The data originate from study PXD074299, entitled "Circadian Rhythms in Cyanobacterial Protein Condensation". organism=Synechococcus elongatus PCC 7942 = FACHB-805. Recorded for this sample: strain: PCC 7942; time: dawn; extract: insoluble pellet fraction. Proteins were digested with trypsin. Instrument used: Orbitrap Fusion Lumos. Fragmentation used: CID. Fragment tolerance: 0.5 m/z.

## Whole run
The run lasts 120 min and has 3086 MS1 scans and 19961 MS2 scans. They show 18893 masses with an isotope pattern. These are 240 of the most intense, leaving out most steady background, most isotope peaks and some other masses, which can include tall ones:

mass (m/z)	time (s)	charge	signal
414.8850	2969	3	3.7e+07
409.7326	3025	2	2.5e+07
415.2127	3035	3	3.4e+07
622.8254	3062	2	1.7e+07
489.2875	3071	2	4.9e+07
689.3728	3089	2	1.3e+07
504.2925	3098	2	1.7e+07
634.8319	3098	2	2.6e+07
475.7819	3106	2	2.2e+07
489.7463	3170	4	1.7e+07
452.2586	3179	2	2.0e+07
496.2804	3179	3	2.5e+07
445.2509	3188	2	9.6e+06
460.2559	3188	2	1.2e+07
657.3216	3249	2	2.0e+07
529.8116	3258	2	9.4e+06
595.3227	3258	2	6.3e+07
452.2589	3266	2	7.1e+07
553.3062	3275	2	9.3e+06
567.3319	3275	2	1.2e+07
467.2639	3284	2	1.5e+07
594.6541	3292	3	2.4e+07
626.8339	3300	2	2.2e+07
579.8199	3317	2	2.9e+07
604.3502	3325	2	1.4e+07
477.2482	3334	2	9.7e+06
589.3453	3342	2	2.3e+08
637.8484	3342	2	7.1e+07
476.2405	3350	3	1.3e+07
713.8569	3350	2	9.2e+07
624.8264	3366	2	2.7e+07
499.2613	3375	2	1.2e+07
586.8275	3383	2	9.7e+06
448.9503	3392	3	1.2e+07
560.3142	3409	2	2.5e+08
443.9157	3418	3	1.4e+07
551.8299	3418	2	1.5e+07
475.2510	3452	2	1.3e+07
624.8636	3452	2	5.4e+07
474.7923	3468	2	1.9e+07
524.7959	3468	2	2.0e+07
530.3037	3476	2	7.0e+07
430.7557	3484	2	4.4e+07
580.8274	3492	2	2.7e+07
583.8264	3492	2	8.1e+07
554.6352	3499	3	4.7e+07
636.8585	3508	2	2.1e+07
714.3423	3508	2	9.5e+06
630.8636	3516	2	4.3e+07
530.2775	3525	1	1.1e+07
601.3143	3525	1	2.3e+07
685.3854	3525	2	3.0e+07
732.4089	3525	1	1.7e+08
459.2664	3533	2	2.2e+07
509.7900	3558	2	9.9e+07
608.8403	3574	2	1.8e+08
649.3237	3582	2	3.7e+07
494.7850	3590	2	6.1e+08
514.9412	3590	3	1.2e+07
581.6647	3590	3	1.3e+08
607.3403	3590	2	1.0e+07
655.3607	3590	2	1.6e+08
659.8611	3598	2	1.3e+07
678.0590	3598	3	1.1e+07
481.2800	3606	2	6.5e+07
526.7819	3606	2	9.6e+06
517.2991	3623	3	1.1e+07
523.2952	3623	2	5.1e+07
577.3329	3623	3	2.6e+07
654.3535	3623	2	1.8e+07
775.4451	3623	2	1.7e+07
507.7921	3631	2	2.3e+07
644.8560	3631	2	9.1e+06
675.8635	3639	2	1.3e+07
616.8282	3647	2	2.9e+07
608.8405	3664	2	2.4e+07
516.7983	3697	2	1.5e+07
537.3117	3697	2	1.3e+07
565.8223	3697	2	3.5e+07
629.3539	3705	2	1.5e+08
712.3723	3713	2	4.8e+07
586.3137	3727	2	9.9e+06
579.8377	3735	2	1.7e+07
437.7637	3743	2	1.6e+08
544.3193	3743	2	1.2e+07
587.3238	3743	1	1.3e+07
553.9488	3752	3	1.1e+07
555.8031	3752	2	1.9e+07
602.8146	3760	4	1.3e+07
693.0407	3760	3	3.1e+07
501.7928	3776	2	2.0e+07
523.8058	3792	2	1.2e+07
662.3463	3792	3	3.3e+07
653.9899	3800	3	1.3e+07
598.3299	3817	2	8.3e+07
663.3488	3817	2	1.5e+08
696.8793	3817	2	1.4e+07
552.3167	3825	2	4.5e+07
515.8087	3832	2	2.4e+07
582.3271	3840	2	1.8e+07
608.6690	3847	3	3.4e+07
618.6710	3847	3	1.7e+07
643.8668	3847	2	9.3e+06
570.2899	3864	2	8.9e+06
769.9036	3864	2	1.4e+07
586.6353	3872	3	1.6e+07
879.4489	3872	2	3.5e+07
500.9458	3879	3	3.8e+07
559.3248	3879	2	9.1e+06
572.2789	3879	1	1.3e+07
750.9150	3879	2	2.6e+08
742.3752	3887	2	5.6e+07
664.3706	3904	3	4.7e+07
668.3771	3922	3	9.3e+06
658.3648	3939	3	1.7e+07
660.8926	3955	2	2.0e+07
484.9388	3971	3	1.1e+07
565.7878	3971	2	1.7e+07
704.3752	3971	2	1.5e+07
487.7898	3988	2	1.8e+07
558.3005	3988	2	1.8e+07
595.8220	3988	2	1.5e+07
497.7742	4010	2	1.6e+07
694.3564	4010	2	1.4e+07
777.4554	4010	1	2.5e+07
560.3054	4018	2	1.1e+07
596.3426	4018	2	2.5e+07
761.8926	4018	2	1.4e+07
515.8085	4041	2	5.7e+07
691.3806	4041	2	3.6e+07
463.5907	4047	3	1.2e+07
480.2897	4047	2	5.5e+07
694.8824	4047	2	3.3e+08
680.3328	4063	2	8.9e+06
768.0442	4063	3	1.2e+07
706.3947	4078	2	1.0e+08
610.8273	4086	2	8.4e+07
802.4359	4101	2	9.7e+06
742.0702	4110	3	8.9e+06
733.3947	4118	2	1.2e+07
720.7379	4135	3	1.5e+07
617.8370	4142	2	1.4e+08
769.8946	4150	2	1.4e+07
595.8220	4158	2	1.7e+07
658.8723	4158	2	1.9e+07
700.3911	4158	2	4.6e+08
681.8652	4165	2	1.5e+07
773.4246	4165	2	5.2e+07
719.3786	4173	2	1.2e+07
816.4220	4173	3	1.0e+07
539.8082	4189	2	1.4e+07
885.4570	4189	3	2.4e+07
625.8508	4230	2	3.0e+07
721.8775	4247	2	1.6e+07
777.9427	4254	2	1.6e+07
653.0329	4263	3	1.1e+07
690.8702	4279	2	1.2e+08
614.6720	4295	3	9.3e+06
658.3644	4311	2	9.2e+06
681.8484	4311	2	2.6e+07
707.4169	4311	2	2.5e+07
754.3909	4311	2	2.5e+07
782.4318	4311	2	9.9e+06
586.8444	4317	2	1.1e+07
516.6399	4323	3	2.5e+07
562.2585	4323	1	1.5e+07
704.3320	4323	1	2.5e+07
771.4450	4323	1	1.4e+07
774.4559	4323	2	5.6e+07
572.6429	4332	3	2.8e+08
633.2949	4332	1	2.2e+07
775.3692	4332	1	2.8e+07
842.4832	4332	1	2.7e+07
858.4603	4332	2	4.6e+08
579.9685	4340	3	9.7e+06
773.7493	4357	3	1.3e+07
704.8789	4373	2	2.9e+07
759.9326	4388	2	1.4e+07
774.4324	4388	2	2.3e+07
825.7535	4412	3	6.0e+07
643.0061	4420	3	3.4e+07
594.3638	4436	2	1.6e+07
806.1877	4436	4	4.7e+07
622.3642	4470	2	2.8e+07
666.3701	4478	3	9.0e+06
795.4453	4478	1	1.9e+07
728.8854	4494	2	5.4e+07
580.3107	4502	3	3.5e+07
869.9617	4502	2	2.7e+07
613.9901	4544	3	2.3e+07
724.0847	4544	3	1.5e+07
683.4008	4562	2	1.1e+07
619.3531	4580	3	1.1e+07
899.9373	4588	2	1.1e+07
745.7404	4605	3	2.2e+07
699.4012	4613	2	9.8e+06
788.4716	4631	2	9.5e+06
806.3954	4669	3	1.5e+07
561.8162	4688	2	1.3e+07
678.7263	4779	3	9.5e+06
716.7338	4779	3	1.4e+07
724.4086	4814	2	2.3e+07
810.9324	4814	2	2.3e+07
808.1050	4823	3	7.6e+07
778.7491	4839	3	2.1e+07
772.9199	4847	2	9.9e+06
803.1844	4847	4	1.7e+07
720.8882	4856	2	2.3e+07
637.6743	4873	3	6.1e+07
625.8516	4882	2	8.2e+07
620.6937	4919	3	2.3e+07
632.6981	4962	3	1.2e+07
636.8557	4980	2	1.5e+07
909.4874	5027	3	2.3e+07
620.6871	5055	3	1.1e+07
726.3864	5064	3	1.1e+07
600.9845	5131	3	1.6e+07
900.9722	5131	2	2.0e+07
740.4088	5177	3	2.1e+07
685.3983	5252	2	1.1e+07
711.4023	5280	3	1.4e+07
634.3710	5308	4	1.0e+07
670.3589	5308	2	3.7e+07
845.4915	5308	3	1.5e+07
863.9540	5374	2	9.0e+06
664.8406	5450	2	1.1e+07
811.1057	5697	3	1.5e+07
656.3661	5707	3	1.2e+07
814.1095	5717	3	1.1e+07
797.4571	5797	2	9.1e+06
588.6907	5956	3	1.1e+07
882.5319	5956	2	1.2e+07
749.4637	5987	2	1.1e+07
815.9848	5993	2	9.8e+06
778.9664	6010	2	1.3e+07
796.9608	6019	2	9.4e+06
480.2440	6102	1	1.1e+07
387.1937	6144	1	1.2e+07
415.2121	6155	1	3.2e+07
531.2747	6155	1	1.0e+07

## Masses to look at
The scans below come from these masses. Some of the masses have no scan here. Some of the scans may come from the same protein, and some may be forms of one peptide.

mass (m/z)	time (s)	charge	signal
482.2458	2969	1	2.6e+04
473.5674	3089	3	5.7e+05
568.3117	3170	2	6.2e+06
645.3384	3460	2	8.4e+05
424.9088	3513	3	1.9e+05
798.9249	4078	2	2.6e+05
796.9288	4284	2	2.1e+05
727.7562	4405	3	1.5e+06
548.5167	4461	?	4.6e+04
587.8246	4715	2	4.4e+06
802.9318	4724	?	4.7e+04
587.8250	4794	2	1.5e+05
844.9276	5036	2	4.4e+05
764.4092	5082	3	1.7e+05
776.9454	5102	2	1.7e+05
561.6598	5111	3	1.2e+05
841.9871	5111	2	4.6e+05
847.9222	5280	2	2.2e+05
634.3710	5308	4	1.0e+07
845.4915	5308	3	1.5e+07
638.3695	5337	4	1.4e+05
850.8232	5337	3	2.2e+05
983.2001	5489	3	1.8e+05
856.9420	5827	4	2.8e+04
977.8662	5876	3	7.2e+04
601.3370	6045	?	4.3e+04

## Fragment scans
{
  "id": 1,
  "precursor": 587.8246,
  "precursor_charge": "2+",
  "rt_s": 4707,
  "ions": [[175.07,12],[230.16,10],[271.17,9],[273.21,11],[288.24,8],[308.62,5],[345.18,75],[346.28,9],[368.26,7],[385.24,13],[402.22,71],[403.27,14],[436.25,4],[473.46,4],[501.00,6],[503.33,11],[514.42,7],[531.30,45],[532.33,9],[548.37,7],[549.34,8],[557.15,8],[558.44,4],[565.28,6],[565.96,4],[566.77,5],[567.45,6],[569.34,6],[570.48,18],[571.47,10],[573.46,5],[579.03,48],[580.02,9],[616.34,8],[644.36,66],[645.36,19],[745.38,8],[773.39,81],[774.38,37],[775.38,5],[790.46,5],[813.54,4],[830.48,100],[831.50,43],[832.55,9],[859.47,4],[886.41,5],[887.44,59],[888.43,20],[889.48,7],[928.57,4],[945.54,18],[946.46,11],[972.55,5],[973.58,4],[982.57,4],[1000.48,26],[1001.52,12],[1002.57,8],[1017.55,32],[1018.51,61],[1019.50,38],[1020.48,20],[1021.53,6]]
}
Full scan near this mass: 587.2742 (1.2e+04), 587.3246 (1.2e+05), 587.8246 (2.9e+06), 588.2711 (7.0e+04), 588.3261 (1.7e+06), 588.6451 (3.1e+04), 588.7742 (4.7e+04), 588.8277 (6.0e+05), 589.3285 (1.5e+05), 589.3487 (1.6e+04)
Assigned peaks: 175.07 (y1), 288.24 (y2), 402.22 (y3), 830.48 (y6), 345.18 (b1), 773.39 (b4), 887.44 (b5), 1000.48 (b6), 271.17 (y2-NH3), 385.24 (y3-NH3), 982.57 (b6-H2O), 503.33 (a2), 616.34 (a3), 745.38 (a4), 859.47 (a5), 972.55 (a6), 531.30 (y4 or b2), 644.36 (y5 or b3), 579.03 (prec-H2O 2+), 403.27 (y3 M+1), 774.38 (b4 M+1), 831.50 (y6 M+1), 888.43 (b5 M+1), 1001.52 (b6 M+1)
Best match: (+229.16)-DWLENLR
Confidence: 99%
From: Valine--tRNA ligase (valS, Q5N3J4)

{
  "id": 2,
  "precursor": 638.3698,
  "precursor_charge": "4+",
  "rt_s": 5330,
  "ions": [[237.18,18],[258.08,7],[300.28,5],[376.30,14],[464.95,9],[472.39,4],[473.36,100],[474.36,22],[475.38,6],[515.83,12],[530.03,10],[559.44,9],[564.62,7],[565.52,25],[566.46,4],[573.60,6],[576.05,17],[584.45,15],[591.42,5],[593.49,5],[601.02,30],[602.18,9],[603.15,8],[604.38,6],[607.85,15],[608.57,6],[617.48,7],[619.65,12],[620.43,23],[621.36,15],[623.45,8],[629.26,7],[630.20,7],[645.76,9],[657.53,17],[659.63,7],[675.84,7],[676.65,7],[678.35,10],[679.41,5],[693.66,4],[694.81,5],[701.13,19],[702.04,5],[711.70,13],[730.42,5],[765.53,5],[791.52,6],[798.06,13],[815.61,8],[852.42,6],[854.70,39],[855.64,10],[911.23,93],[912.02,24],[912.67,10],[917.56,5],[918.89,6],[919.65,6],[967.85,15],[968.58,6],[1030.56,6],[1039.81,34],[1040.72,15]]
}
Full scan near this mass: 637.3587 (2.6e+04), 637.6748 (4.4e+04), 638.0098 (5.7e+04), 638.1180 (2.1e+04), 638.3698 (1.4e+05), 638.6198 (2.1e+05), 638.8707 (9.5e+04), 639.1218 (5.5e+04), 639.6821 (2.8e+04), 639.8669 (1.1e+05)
Assigned peaks: none
Best match: not identified

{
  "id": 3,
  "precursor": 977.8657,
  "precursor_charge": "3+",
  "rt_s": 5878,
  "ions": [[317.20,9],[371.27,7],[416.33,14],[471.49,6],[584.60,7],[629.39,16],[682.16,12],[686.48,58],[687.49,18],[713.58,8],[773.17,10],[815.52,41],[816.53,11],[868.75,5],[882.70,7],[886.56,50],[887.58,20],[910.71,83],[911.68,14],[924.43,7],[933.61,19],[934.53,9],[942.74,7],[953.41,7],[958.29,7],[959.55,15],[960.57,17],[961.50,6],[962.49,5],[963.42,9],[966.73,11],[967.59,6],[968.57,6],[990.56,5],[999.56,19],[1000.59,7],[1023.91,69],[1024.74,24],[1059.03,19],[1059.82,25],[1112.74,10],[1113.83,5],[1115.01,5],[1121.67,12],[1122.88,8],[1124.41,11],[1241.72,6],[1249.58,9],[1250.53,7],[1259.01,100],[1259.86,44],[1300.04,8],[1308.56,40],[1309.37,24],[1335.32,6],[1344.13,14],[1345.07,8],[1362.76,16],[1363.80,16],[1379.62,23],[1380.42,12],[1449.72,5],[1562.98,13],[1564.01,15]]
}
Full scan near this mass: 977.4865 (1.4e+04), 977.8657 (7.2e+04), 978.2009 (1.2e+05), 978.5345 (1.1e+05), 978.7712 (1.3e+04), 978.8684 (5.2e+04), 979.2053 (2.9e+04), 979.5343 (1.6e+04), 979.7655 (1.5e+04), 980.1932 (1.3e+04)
Assigned peaks: 317.20 (y3), 416.33 (y4), 629.39 (y6), 686.48 (y7), 815.52 (y8), 886.56 (y9), 999.56 (y10), 1112.74 (y11), 1241.72 (y12), 471.49 (b2), 584.60 (b3), 713.58 (b4), 933.61 (b6), 990.56 (b7), 1121.67 (b8), 1362.76 (b10), 682.16 (b10 2+), 1449.72 (b11), 1562.98 (b12), 910.71 (b14 2+), 1023.91 (b16 2+), 1059.03 (b17 2+), 1259.01 (b21 2+), 1308.56 (b22 2+), 1344.13 (b23 2+), 1379.62 (b24 2+), 773.17 (b12-H2O 2+), 958.29 (b15-H2O 2+), 1249.58 (b9 or b21-H2O 2+), 687.49 (y7 M+1), 816.53 (y8 M+1), 887.58 (y9 M+1), 934.53 (b6 M+1), 1000.59 (y10 M+1), 1113.83 (y11 M+1), 1363.80 (b10 M+1), 1564.01 (b12 M+1)
Best match: (+229.16)-QLIEGYGMQLSIQELIAEGNVVAAR
Confidence: 99%
From: Ester cyclase (Synpcc7942_0524, Q31QW3)

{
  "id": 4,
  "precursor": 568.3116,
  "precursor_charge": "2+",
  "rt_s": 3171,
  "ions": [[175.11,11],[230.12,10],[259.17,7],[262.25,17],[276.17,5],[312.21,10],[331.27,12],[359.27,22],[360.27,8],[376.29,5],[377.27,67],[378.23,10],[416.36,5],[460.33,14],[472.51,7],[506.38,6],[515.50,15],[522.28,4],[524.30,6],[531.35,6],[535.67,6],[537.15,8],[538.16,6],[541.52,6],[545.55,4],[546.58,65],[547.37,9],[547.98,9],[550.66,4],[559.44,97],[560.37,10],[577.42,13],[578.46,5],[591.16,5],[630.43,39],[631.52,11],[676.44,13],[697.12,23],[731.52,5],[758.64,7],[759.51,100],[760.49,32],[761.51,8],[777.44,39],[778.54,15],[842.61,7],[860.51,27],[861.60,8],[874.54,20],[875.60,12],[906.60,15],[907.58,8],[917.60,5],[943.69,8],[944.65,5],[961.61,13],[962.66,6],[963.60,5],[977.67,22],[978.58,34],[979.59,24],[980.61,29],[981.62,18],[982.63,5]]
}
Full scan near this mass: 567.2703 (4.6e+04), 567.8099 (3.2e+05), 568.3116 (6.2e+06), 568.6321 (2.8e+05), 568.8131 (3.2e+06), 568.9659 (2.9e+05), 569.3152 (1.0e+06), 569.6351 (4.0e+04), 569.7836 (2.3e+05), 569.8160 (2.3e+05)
Assigned peaks: 175.11 (y1), 276.17 (y2), 377.27 (y3), 506.38 (y4), 577.42 (y5), 676.44 (y6), 777.44 (y7), 359.27 (b1), 460.33 (b2), 630.43 (b4), 759.51 (b5), 860.51 (b6), 961.61 (b7), 259.17 (y2-NH3), 541.52 (b3-H2O), 842.61 (b6-H2O), 331.27 (a1), 531.35 (a3), 731.52 (a5), 378.23 (y3 M+1), 578.46 (y5 M+1), 631.52 (b4 M+1), 760.49 (b5 M+1), 778.54 (y7 M+1), 861.60 (b6 M+1), 962.66 (b7 M+1)
Best match: (+229.16)-ETVAETTR
Confidence: 99%
From: Methyl-accepting chemotaxis sensory transducer (Synpcc7942_1015, Q31PH4)

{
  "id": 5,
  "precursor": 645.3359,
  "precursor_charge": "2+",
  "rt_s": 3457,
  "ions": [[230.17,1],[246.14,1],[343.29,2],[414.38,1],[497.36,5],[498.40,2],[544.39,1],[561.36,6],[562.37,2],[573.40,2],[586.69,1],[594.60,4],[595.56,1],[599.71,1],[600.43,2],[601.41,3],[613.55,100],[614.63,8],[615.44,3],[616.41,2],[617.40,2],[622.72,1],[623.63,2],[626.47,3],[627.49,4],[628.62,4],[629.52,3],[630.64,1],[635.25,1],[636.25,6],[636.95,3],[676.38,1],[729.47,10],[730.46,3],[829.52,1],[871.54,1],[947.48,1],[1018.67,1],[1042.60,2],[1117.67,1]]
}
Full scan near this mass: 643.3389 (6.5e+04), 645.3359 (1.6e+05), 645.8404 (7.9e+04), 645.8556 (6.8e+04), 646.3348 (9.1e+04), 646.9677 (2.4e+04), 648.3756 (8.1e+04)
Assigned peaks: 561.36 (y5), 729.47 (b5), 636.25 (prec-H2O 2+), 562.37 (y5 M+1), 730.46 (b5 M+1)
Best match: (+229.16)-LAAEDAAM(+15.99)PR
Confidence: 90%
From: Uncharacterized protein (Synpcc7942_1773, Q31MB6)

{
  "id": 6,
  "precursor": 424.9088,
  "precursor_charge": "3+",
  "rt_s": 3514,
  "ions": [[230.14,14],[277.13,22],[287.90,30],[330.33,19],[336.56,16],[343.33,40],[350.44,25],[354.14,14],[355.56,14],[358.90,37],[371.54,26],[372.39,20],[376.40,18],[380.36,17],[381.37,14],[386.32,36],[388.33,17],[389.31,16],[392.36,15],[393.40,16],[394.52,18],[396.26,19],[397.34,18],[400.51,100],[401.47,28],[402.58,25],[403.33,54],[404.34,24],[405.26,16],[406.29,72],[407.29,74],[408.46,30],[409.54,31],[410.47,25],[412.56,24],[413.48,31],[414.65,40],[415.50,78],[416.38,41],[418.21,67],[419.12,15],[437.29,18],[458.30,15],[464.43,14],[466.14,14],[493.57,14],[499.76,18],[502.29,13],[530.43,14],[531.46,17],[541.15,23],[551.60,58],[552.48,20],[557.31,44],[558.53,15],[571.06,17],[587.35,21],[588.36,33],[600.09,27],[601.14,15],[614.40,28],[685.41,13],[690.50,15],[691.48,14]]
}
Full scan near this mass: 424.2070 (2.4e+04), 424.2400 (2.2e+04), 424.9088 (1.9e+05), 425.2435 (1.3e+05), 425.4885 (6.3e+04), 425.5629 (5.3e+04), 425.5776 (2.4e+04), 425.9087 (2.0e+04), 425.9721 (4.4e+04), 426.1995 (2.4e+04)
Assigned peaks: 403.33 (y3), 531.46 (y4), 588.36 (y5), 330.33 (y6 2+), 358.90 (y7 2+), 458.30 (b2), 557.31 (b3), 614.40 (b4), 685.41 (b5), 343.33 (b5 2+)
Best match: (+229.16)-EVVGAGQDIR
Confidence: 99%
From: Valine--tRNA ligase (valS, Q5N3J4)

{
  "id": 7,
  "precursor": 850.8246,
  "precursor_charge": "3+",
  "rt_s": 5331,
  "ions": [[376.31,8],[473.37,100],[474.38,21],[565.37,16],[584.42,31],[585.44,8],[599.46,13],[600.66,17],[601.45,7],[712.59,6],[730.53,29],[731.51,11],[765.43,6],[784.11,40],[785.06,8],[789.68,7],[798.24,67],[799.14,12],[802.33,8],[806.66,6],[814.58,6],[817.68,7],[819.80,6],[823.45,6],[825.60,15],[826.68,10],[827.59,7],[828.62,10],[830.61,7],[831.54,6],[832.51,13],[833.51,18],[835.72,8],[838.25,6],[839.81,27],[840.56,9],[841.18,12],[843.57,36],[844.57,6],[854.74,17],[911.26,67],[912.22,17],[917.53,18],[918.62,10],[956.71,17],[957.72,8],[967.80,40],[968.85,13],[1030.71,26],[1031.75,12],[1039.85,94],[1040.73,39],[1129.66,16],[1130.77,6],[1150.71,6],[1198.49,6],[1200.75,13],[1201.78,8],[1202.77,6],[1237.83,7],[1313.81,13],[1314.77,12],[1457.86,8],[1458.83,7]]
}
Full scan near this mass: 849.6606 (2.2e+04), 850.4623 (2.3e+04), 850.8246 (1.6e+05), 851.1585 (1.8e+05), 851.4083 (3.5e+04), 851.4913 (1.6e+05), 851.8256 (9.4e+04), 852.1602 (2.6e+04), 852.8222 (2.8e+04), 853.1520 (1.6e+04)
Assigned peaks: none
Best match: no confident match

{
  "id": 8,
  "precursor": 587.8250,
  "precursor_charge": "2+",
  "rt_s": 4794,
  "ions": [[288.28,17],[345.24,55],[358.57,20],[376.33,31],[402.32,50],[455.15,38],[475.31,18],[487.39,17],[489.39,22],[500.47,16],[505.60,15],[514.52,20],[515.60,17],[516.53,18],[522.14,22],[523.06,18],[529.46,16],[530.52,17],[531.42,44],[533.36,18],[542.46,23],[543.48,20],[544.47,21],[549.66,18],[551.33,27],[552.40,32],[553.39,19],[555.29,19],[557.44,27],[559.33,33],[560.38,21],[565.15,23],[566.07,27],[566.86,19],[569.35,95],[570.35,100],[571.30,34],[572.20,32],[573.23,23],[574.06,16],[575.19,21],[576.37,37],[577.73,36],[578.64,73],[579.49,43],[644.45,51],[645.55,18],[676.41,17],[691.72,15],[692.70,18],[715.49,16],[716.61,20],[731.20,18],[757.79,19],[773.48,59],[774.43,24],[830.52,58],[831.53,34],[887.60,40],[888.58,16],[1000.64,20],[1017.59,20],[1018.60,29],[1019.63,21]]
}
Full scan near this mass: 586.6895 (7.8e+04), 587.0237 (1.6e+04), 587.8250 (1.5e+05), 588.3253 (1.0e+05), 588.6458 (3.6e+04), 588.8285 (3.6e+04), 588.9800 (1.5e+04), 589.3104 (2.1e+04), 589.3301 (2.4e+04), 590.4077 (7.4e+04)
Same precursor as scan 1. The peaks in common include scan 1's b1, b4, b5, b6, y2, y3 and y6.
Assigned peaks: 288.28 (y2), 402.32 (y3), 830.52 (y6), 345.24 (b1), 773.48 (b4), 887.60 (b5), 1000.64 (b6), 531.42 (y4 or b2), 644.45 (y5 or b3), 578.64 (prec-H2O 2+), 774.43 (b4 M+1), 831.53 (y6 M+1), 888.58 (b5 M+1)
Best match: (+229.16)-DWLENLR
Confidence: 99%
From: Valine--tRNA ligase (valS, Q5N3J4)

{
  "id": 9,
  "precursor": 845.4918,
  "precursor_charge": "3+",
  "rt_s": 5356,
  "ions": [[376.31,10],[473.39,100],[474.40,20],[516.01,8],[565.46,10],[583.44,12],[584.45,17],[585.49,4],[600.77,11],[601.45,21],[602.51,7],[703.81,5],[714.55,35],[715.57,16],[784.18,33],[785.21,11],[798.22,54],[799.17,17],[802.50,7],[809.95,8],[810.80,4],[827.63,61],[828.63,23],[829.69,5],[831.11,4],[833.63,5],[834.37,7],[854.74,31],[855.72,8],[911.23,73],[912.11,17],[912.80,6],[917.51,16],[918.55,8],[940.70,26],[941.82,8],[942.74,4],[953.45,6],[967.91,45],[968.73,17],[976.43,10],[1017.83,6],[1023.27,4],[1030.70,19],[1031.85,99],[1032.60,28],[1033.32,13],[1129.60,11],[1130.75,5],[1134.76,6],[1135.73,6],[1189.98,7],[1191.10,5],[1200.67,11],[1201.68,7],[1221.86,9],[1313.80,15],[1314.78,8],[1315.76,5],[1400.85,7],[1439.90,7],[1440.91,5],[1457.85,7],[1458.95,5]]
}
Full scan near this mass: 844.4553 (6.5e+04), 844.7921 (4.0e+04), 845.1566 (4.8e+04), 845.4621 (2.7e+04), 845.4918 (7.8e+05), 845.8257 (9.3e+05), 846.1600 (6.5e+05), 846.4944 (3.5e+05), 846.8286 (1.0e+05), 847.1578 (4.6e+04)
Assigned peaks: 376.31 (y1), 473.39 (y2), 601.45 (y3), 714.55 (y4), 827.63 (y5), 940.70 (y6), 1134.76 (y8), 1221.86 (y9), 809.95 (y13 2+), 802.50 (b5), 917.51 (b6), 1129.60 (b8), 565.46 (b8 2+), 1200.67 (b9), 600.77 (b9 2+), 1313.80 (b10), 1400.85 (b11), 1457.85 (b12), 798.22 (b13 2+), 854.74 (b14 2+), 911.23 (b15 2+), 967.91 (b16 2+), 1031.85 (b17 2+), 583.44 (y3-H2O), 584.45 (y3-NH3), 1439.90 (b12-H2O), 1030.70 (b7 or y17-H2O 2+), 474.40 (y2 M+1), 585.49 (y3-NH3 M+1), 715.57 (y4 M+1), 828.63 (y5 M+1), 918.55 (b6 M+1), 941.82 (y6 M+1), 1130.75 (b8 M+1), 1201.68 (b9 M+1), 1314.78 (b10 M+1), 1440.91 (b12-H2O M+1), 1458.95 (b12 M+1)
Best match: (+229.16)-NLTEDDLVAISGHILLQPK(+229.16)
Confidence: 99%
From: Photosystem II extrinsic protein V (psbV, Q31LM9)

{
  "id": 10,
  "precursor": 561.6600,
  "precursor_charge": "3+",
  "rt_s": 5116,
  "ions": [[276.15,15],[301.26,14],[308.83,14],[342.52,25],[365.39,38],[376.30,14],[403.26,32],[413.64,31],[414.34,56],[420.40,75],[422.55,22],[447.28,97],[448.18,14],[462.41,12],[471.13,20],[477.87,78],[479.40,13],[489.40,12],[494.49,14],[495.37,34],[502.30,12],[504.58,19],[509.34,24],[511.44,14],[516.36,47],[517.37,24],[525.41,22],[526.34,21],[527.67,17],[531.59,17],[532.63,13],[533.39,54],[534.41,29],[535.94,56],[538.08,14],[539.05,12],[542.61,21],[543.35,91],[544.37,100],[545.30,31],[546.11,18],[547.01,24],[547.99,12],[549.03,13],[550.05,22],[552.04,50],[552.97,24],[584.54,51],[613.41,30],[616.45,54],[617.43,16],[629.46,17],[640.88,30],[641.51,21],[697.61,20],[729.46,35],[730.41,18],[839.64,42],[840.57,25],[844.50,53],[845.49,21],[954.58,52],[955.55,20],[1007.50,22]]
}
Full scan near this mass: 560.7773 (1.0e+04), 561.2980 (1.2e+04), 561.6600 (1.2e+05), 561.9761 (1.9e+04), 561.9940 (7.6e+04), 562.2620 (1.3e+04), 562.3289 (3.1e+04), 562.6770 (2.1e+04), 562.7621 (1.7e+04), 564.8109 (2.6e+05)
Assigned peaks: 403.26 (y3), 516.36 (y4), 629.46 (y5), 839.64 (y7), 420.40 (y7 2+), 954.58 (y8), 477.87 (y8 2+), 616.45 (b5), 729.46 (b6), 844.50 (b7), 584.54 (b10 2+), 640.88 (b11 2+), 697.61 (b12 2+), 462.41 (b8-H2O 2+), 617.43 (b5 M+1), 730.41 (b6 M+1), 840.57 (y7 M+1), 845.49 (b7 M+1), 955.55 (y8 M+1)
Best match: (+229.16)-SAGNGIDPLILIDR
Confidence: 90%
From: Valine--tRNA ligase (valS, Q5N3J4)

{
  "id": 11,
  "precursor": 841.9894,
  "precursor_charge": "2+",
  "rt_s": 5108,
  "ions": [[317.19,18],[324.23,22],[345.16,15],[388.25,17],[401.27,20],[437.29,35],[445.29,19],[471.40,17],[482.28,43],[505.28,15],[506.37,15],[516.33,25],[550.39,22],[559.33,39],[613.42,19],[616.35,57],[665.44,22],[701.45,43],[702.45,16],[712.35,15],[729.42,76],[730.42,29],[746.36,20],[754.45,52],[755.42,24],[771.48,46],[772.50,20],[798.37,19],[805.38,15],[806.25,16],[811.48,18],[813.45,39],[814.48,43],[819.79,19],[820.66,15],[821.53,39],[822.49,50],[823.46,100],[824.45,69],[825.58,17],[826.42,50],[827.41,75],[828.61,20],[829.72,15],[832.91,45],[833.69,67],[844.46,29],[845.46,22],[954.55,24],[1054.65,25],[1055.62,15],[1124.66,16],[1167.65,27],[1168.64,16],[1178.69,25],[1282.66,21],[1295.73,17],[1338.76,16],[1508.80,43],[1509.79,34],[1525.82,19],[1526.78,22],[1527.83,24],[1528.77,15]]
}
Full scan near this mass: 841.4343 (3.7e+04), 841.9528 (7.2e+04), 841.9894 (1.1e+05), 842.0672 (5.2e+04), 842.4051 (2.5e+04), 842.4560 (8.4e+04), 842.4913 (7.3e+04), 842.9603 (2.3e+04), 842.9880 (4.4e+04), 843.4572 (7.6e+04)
Same neutral mass as scan 10, in a different charge state and at about the same time. Recurring here: scan 10's b5, b6, b7, y4 and y8.
Assigned peaks: 516.33 (y4), 954.55 (y8), 1124.66 (y10), 1295.73 (y12), 317.19 (b1), 388.25 (b2), 445.29 (b3), 559.33 (b4), 616.35 (b5), 729.42 (b6), 844.46 (b7), 1054.65 (b9), 1167.65 (b10), 1508.80 (b13), 822.49 (y7-NH3), 712.35 (b6-NH3), 826.42 (b7-H2O), 827.41 (b7-NH3), 701.45 (a6), 832.91 (prec-H2O 2+), 730.42 (b6 M+1), 828.61 (b7-NH3 M+1), 1055.62 (b9 M+1), 1168.64 (b10 M+1), 1509.79 (b13 M+1)
Best match: (+229.16)-SAGNGIDPLILIDR
Confidence: 99%
From: Valine--tRNA ligase (valS, Q5N3J4)

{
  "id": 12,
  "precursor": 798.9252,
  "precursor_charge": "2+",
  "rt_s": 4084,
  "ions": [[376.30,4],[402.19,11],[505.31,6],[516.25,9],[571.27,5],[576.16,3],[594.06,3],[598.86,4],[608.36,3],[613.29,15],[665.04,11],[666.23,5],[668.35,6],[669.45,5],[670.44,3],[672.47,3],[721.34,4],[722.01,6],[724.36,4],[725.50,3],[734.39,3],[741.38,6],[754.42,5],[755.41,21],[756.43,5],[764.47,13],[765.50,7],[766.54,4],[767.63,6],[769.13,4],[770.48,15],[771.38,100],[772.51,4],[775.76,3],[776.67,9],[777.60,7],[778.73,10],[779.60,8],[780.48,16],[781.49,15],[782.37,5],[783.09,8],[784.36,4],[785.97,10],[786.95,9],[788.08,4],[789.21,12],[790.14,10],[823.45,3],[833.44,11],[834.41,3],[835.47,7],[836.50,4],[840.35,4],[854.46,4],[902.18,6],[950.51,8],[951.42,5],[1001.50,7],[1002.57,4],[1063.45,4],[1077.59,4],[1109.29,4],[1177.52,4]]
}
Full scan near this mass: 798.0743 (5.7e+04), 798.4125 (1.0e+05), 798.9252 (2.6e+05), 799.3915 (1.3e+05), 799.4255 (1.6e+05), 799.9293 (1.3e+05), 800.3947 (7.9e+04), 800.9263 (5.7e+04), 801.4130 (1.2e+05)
Assigned peaks: 764.47 (y6), 950.51 (y8), 833.44 (b6), 765.50 (y6 M+1), 834.41 (b6 M+1), 951.42 (y8 M+1)
Best match: (+229.16)-TQTSADYIEAIR
Confidence: 35%
Alternative assignments: (+229.16)-NYDGHIYEK(+229.16) 15%
From: Pyruvate kinase (Synpcc7942_0098, Q31S39), if the peptide is right

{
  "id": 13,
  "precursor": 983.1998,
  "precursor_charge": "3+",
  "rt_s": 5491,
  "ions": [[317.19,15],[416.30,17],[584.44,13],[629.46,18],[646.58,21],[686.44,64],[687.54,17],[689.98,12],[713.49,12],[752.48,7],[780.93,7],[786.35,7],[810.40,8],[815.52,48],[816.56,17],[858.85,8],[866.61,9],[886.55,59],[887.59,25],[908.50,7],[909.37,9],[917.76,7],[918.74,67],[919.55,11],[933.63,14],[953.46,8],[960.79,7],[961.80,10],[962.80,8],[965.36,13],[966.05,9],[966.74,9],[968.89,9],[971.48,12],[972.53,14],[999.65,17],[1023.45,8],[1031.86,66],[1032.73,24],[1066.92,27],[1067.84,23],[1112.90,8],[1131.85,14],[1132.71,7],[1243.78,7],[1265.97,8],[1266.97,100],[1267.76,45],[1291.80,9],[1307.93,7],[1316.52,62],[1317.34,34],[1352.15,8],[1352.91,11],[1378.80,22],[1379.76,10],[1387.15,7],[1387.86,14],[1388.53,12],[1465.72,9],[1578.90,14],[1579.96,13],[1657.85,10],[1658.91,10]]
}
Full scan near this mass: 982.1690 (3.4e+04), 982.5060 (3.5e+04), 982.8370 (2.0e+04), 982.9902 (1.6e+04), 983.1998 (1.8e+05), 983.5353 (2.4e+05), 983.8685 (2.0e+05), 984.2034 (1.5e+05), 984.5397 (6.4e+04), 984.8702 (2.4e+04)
Against scan 3, this peptide measures about 16.00 Da heavier. Recurring here: that scan's b6, y3, y4, y6, y7, y8, y9 and y10. Moved by the same mass, divided by the ion's charge: that scan's b10 to 1378.80, b10 2+ to 689.98, b11 to 1465.72, b12 to 1578.90, b14 2+ to 918.74.
Assigned peaks: 317.19 (y3), 416.30 (y4), 629.46 (y6), 686.44 (y7), 815.52 (y8), 886.55 (y9), 999.65 (y10), 584.44 (b3), 713.49 (b4), 933.63 (b6), 1378.80 (b10), 689.98 (b10 2+), 1465.72 (b11), 1578.90 (b12), 918.74 (b14 2+), 1031.86 (b16 2+), 1131.85 (b18 2+), 1266.97 (b21 2+), 1316.52 (b22 2+), 1352.15 (b23 2+), 1387.15 (b24 2+), 752.48 (b5-H2O), 972.53 (b7-H2O), 780.93 (b12-H2O 2+), 966.05 (b15-H2O 2+), 687.54 (y7 M+1), 816.56 (y8 M+1), 887.59 (y9 M+1), 1379.76 (b10 M+1), 1579.96 (b12 M+1)
Best match: (+229.16)-QLIEGYGM(+15.99)QLSIQELIAEGNVVAAR
Confidence: 99%
From: Ester cyclase (Synpcc7942_0524, Q31QW3)

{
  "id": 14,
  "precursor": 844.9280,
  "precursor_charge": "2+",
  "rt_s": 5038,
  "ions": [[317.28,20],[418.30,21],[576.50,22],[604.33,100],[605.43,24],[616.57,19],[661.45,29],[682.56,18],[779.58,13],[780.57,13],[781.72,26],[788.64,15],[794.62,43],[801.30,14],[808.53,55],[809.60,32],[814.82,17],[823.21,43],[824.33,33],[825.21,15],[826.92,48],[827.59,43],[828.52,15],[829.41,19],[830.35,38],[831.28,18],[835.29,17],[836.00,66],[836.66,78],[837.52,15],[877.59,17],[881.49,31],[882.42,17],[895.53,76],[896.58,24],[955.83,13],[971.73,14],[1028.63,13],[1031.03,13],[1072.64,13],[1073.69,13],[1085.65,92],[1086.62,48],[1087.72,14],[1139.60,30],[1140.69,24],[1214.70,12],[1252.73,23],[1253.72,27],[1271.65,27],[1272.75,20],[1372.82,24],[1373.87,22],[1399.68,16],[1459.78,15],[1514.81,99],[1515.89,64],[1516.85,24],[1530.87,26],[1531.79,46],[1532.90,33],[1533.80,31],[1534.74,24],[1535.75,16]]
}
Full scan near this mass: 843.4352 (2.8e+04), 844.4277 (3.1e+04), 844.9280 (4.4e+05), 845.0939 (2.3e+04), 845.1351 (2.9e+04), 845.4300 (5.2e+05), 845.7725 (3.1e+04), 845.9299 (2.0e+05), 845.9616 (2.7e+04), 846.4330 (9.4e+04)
Assigned peaks: 794.62 (y6), 881.49 (y7), 1028.63 (y8), 1085.65 (y9), 1214.70 (y10), 1271.65 (y11), 1372.82 (y12), 317.28 (b1), 418.30 (b2), 604.33 (b4), 661.45 (b5), 808.53 (b6), 895.53 (b7), 1139.60 (b9), 1252.73 (b10), 1399.68 (b11), 1514.81 (b12), 1253.72 (y11-H2O), 877.59 (b7-H2O), 836.00 (prec-H2O 2+), 605.43 (b4 M+1), 809.60 (b6 M+1), 882.42 (y7 M+1), 896.58 (b7 M+1), 1086.62 (y9 M+1), 1140.69 (b9 M+1), 1272.75 (y11 M+1), 1373.87 (y12 M+1), 1515.89 (b12 M+1)
Best match: (+229.16)-STGEGFSPFLFDR
Confidence: 99%
From: DUF3769 domain-containing protein (Synpcc7942_1706, Q31MI3)

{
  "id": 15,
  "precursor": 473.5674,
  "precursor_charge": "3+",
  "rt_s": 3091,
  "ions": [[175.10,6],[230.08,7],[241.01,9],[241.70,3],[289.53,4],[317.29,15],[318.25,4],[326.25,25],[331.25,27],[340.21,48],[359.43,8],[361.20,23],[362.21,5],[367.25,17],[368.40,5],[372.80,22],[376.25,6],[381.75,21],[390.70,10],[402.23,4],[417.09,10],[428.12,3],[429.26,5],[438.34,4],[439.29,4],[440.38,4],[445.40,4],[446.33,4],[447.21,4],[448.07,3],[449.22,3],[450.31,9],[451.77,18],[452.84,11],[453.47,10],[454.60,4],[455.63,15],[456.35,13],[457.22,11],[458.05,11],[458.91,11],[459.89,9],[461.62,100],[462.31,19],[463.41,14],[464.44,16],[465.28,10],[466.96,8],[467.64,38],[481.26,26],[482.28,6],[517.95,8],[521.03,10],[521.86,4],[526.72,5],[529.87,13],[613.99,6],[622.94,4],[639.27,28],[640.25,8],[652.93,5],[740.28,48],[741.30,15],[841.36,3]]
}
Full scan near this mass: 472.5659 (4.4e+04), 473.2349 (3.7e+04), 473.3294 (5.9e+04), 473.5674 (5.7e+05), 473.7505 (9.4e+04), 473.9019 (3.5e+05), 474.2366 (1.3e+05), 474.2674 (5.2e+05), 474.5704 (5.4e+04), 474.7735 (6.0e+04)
Assigned peaks: 175.10 (y1), 361.20 (y3), 639.27 (y5), 740.28 (y6), 841.36 (y7), 526.72 (y9 2+), 367.25 (b1), 481.26 (b2), 340.21 (b4 2+), 390.70 (b5 2+), 529.87 (b7 2+), 622.94 (b9 2+), 381.75 (b5-H2O 2+), 467.64 (prec-H2O 3+), 362.21 (y3 M+1), 368.40 (b1 M+1), 482.28 (b2 M+1), 640.25 (y5 M+1), 741.30 (y6 M+1)
Best match: (+229.16)-HNPTTYDGER
Confidence: 99%
From: Photosystem II extrinsic protein V (psbV, Q31LM9)

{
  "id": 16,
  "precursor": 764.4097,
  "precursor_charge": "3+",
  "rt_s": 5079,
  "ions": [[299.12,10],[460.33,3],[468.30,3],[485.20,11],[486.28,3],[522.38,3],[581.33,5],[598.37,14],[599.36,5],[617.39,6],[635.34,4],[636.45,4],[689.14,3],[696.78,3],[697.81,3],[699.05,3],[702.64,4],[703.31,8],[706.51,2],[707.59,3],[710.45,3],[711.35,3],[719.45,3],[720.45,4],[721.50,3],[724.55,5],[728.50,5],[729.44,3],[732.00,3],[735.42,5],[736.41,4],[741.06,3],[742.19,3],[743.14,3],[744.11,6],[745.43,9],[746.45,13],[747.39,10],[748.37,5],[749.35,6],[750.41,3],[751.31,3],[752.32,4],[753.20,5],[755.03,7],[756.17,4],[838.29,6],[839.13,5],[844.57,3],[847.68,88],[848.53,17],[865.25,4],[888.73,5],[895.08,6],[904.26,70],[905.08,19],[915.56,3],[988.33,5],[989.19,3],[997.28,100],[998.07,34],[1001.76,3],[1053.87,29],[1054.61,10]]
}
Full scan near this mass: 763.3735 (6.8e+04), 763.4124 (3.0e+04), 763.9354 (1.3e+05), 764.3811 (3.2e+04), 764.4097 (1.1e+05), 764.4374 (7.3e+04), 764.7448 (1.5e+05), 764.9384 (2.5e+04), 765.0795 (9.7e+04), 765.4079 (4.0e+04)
Assigned peaks: 617.39 (y5), 745.43 (y6), 844.57 (y7), 915.56 (y8), 847.68 (y16 2+), 904.26 (y17 2+), 997.28 (y18 2+), 1053.87 (y19 2+), 299.12 (b3), 485.20 (b4), 598.37 (b5), 752.32 (b7), 581.33 (b5-NH3), 735.42 (b7-NH3), 486.28 (b4 M+1)
Best match: NALWLPGTDHASIAVQTILDR
Confidence: 99%
From: Valine--tRNA ligase (valS, Q5N3J4)

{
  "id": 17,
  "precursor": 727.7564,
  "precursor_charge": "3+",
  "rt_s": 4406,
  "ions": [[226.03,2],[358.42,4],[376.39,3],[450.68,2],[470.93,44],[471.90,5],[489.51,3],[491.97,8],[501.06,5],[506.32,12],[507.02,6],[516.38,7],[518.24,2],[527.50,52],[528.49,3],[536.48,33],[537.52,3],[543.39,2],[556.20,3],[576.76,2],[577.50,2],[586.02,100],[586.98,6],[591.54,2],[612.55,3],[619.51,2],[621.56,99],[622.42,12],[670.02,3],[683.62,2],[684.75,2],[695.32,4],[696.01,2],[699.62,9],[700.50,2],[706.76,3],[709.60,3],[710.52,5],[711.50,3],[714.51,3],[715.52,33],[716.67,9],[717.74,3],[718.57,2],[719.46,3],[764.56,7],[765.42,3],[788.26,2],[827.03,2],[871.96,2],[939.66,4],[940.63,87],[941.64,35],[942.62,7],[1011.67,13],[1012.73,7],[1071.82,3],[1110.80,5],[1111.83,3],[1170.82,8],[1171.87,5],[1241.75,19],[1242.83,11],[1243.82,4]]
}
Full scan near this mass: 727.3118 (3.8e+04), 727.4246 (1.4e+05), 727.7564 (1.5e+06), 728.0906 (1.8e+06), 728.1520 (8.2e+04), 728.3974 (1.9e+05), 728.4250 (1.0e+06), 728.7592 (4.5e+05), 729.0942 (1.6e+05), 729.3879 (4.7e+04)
Assigned peaks: 376.39 (y1), 489.51 (y2), 715.52 (y4), 940.63 (y6), 470.93 (y6 2+), 1011.67 (y7), 506.32 (y7 2+), 1110.80 (y8), 699.62 (b5), 536.48 (b9 2+), 1170.82 (b10), 586.02 (b10 2+), 1241.75 (b11), 621.56 (b11 2+), 670.02 (b12 2+), 527.50 (b9-H2O 2+), 543.39 (a3), 700.50 (b5 M+1), 716.67 (y4 M+1), 941.64 (y6 M+1), 1012.73 (y7 M+1), 1111.83 (y8 M+1), 1171.87 (b10 M+1), 1242.83 (b11 M+1)
Best match: (+229.16)-EVLGAAETAVAPQPELK(+229.16)
Confidence: 99%
From: Methyl-accepting chemotaxis sensory transducer (Synpcc7942_1015, Q31PH4)

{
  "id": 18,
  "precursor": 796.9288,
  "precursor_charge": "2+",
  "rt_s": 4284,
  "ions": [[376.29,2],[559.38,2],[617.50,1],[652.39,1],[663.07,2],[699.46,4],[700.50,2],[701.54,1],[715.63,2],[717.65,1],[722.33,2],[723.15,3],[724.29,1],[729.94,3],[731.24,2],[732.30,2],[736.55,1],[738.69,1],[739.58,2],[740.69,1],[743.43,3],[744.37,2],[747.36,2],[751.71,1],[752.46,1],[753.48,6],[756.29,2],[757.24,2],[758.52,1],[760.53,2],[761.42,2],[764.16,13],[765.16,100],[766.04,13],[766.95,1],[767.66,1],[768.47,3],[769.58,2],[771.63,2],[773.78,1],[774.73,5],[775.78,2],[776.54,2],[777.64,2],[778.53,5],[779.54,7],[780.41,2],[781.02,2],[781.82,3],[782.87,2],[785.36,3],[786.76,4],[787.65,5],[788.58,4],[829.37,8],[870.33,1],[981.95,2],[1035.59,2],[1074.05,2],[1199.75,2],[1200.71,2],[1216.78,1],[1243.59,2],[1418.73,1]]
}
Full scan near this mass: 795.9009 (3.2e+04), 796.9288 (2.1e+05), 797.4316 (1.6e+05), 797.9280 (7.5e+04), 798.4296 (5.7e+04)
Assigned peaks: none
Best match: none found

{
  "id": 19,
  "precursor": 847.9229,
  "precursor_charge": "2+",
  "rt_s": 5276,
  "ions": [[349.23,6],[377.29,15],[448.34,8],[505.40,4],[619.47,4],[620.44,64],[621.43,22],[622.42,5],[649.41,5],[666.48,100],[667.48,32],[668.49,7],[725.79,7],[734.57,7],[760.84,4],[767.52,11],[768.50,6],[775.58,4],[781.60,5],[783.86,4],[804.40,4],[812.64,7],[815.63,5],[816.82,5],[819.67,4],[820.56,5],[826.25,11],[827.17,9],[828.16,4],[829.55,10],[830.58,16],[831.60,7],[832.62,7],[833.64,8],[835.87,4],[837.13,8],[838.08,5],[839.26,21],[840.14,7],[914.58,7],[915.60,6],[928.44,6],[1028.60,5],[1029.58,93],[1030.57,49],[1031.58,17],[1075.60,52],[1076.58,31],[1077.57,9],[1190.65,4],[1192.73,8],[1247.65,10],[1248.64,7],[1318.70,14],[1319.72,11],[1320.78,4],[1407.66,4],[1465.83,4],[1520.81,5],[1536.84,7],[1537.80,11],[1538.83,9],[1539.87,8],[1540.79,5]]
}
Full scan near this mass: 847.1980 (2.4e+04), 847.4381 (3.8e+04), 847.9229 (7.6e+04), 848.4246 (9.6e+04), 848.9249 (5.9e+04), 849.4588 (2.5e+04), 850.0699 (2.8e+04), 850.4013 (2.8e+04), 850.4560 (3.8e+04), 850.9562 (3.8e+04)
Assigned peaks: 666.48 (y5), 781.60 (y6), 928.44 (y7), 1075.60 (y8), 1190.65 (y9), 1247.65 (y10), 1318.70 (y11), 377.29 (b1), 448.34 (b2), 505.40 (b3), 620.44 (b4), 767.52 (b5), 914.58 (b6), 1029.58 (b7), 1192.73 (b8), 1407.66 (b10), 1520.81 (b11), 649.41 (y5-NH3), 349.23 (a1), 839.26 (prec-H2O 2+), 621.43 (b4 M+1), 667.48 (y5 M+1), 768.50 (b5 M+1), 1030.57 (b7 M+1), 1076.58 (y8 M+1), 1248.64 (y10 M+1), 1319.72 (y11 M+1)
Best match: (+229.16)-FAGDFFDYTNLR
Confidence: 99%
From: DUF3769 domain-containing protein (Synpcc7942_1706, Q31MI3)

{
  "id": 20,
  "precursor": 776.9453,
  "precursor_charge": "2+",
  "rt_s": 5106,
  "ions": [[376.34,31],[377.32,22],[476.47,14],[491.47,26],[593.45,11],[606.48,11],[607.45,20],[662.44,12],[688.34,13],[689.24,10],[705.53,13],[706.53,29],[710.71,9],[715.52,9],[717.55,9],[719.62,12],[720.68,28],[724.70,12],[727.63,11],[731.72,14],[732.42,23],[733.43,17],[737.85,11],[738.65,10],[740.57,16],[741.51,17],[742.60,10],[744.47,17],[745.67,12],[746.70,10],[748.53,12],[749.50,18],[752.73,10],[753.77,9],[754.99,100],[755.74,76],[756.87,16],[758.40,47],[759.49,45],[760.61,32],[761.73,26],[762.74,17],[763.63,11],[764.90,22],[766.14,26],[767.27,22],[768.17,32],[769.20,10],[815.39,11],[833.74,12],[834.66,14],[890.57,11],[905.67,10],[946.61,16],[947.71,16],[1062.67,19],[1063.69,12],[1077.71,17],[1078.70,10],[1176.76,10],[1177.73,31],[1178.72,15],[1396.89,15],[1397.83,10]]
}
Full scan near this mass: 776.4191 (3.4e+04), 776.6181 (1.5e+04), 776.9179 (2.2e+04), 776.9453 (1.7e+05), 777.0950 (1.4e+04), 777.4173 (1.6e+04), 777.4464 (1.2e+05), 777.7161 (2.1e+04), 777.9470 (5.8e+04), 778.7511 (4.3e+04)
Assigned peaks: 376.34 (y1), 491.47 (y2), 606.48 (y3), 719.62 (y4), 946.61 (y6), 1077.71 (y7), 1176.76 (y8), 377.32 (b1), 476.47 (b2), 607.45 (b3), 834.66 (b5), 1062.67 (b7), 1177.73 (b8), 768.17 (prec-H2O 2+), 1063.69 (b7 M+1), 1078.70 (y7 M+1), 1178.72 (b8 M+1)
Best match: (+229.16)-FVMLNLDDK(+229.16)
Confidence: 99%
From: Valine--tRNA ligase (valS, Q5N3J4)

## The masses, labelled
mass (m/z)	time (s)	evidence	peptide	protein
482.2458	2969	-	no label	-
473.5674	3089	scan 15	(+229.16)-HNPTTYDGER	psbV
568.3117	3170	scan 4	(+229.16)-ETVAETTR	Methyl-accepting chemotaxis sensory transducer (Q31PH4)
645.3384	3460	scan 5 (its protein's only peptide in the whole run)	(+229.16)-LAAEDAAM(+15.99)PR	Uncharacterized protein (Q31MB6) (rests on one peptide)
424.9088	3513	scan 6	(+229.16)-EVVGAGQDIR	valS
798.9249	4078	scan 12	(+229.16)-TQTSADYIEAIR (only a guess)	Pyruvate kinase (Q31S39), if the peptide is right
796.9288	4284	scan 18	no label	-
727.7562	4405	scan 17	(+229.16)-EVLGAAETAVAPQPELK(+229.16)	Methyl-accepting chemotaxis sensory transducer (Q31PH4)
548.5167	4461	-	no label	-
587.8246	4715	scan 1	(+229.16)-DWLENLR	valS
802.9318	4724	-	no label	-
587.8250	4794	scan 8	(+229.16)-DWLENLR	valS
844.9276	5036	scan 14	(+229.16)-STGEGFSPFLFDR	DUF3769 domain-containing protein (Q31MI3)
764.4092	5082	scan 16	NALWLPGTDHASIAVQTILDR	valS
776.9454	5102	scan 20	(+229.16)-FVMLNLDDK(+229.16)	valS
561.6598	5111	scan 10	(+229.16)-SAGNGIDPLILIDR	valS
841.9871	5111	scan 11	(+229.16)-SAGNGIDPLILIDR	valS
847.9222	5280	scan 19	(+229.16)-FAGDFFDYTNLR	DUF3769 domain-containing protein (Q31MI3)
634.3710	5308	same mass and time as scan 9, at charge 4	(+229.16)-NLTEDDLVAISGHILLQPK(+229.16)	psbV
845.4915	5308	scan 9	(+229.16)-NLTEDDLVAISGHILLQPK(+229.16)	psbV
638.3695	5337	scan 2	no label	-
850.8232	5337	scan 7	no label	-
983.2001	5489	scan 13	(+229.16)-QLIEGYGM(+15.99)QLSIQELIAEGNVVAAR	Ester cyclase (Q31QW3)
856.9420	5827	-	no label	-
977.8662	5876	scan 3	(+229.16)-QLIEGYGMQLSIQELIAEGNVVAAR	Ester cyclase (Q31QW3)
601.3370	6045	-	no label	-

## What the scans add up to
- Scans 1, 6, 8, 10, 11, 16 and 20: 5 peptides of Valine--tRNA ligase (valS, Q5N3J4). These scans cover residues 79-99, 398-404, 546-559, 572-581 and 610-618 of its 909 residues.
- Scans 4 and 17: 2 peptides of Methyl-accepting chemotaxis sensory transducer (Synpcc7942_1015, Q31PH4). These scans cover residues 296-312 and 642-649 of its 839 residues.
- Scans 9 and 15: 2 peptides of Photosystem II extrinsic protein V (psbV, Q31LM9). These scans cover residues 107-116 and 136-154 of its 167 residues.
- Scans 14 and 19: 2 peptides of DUF3769 domain-containing protein (Synpcc7942_1706, Q31MI3). These scans cover residues 622-633 and 639-651 of its 730 residues.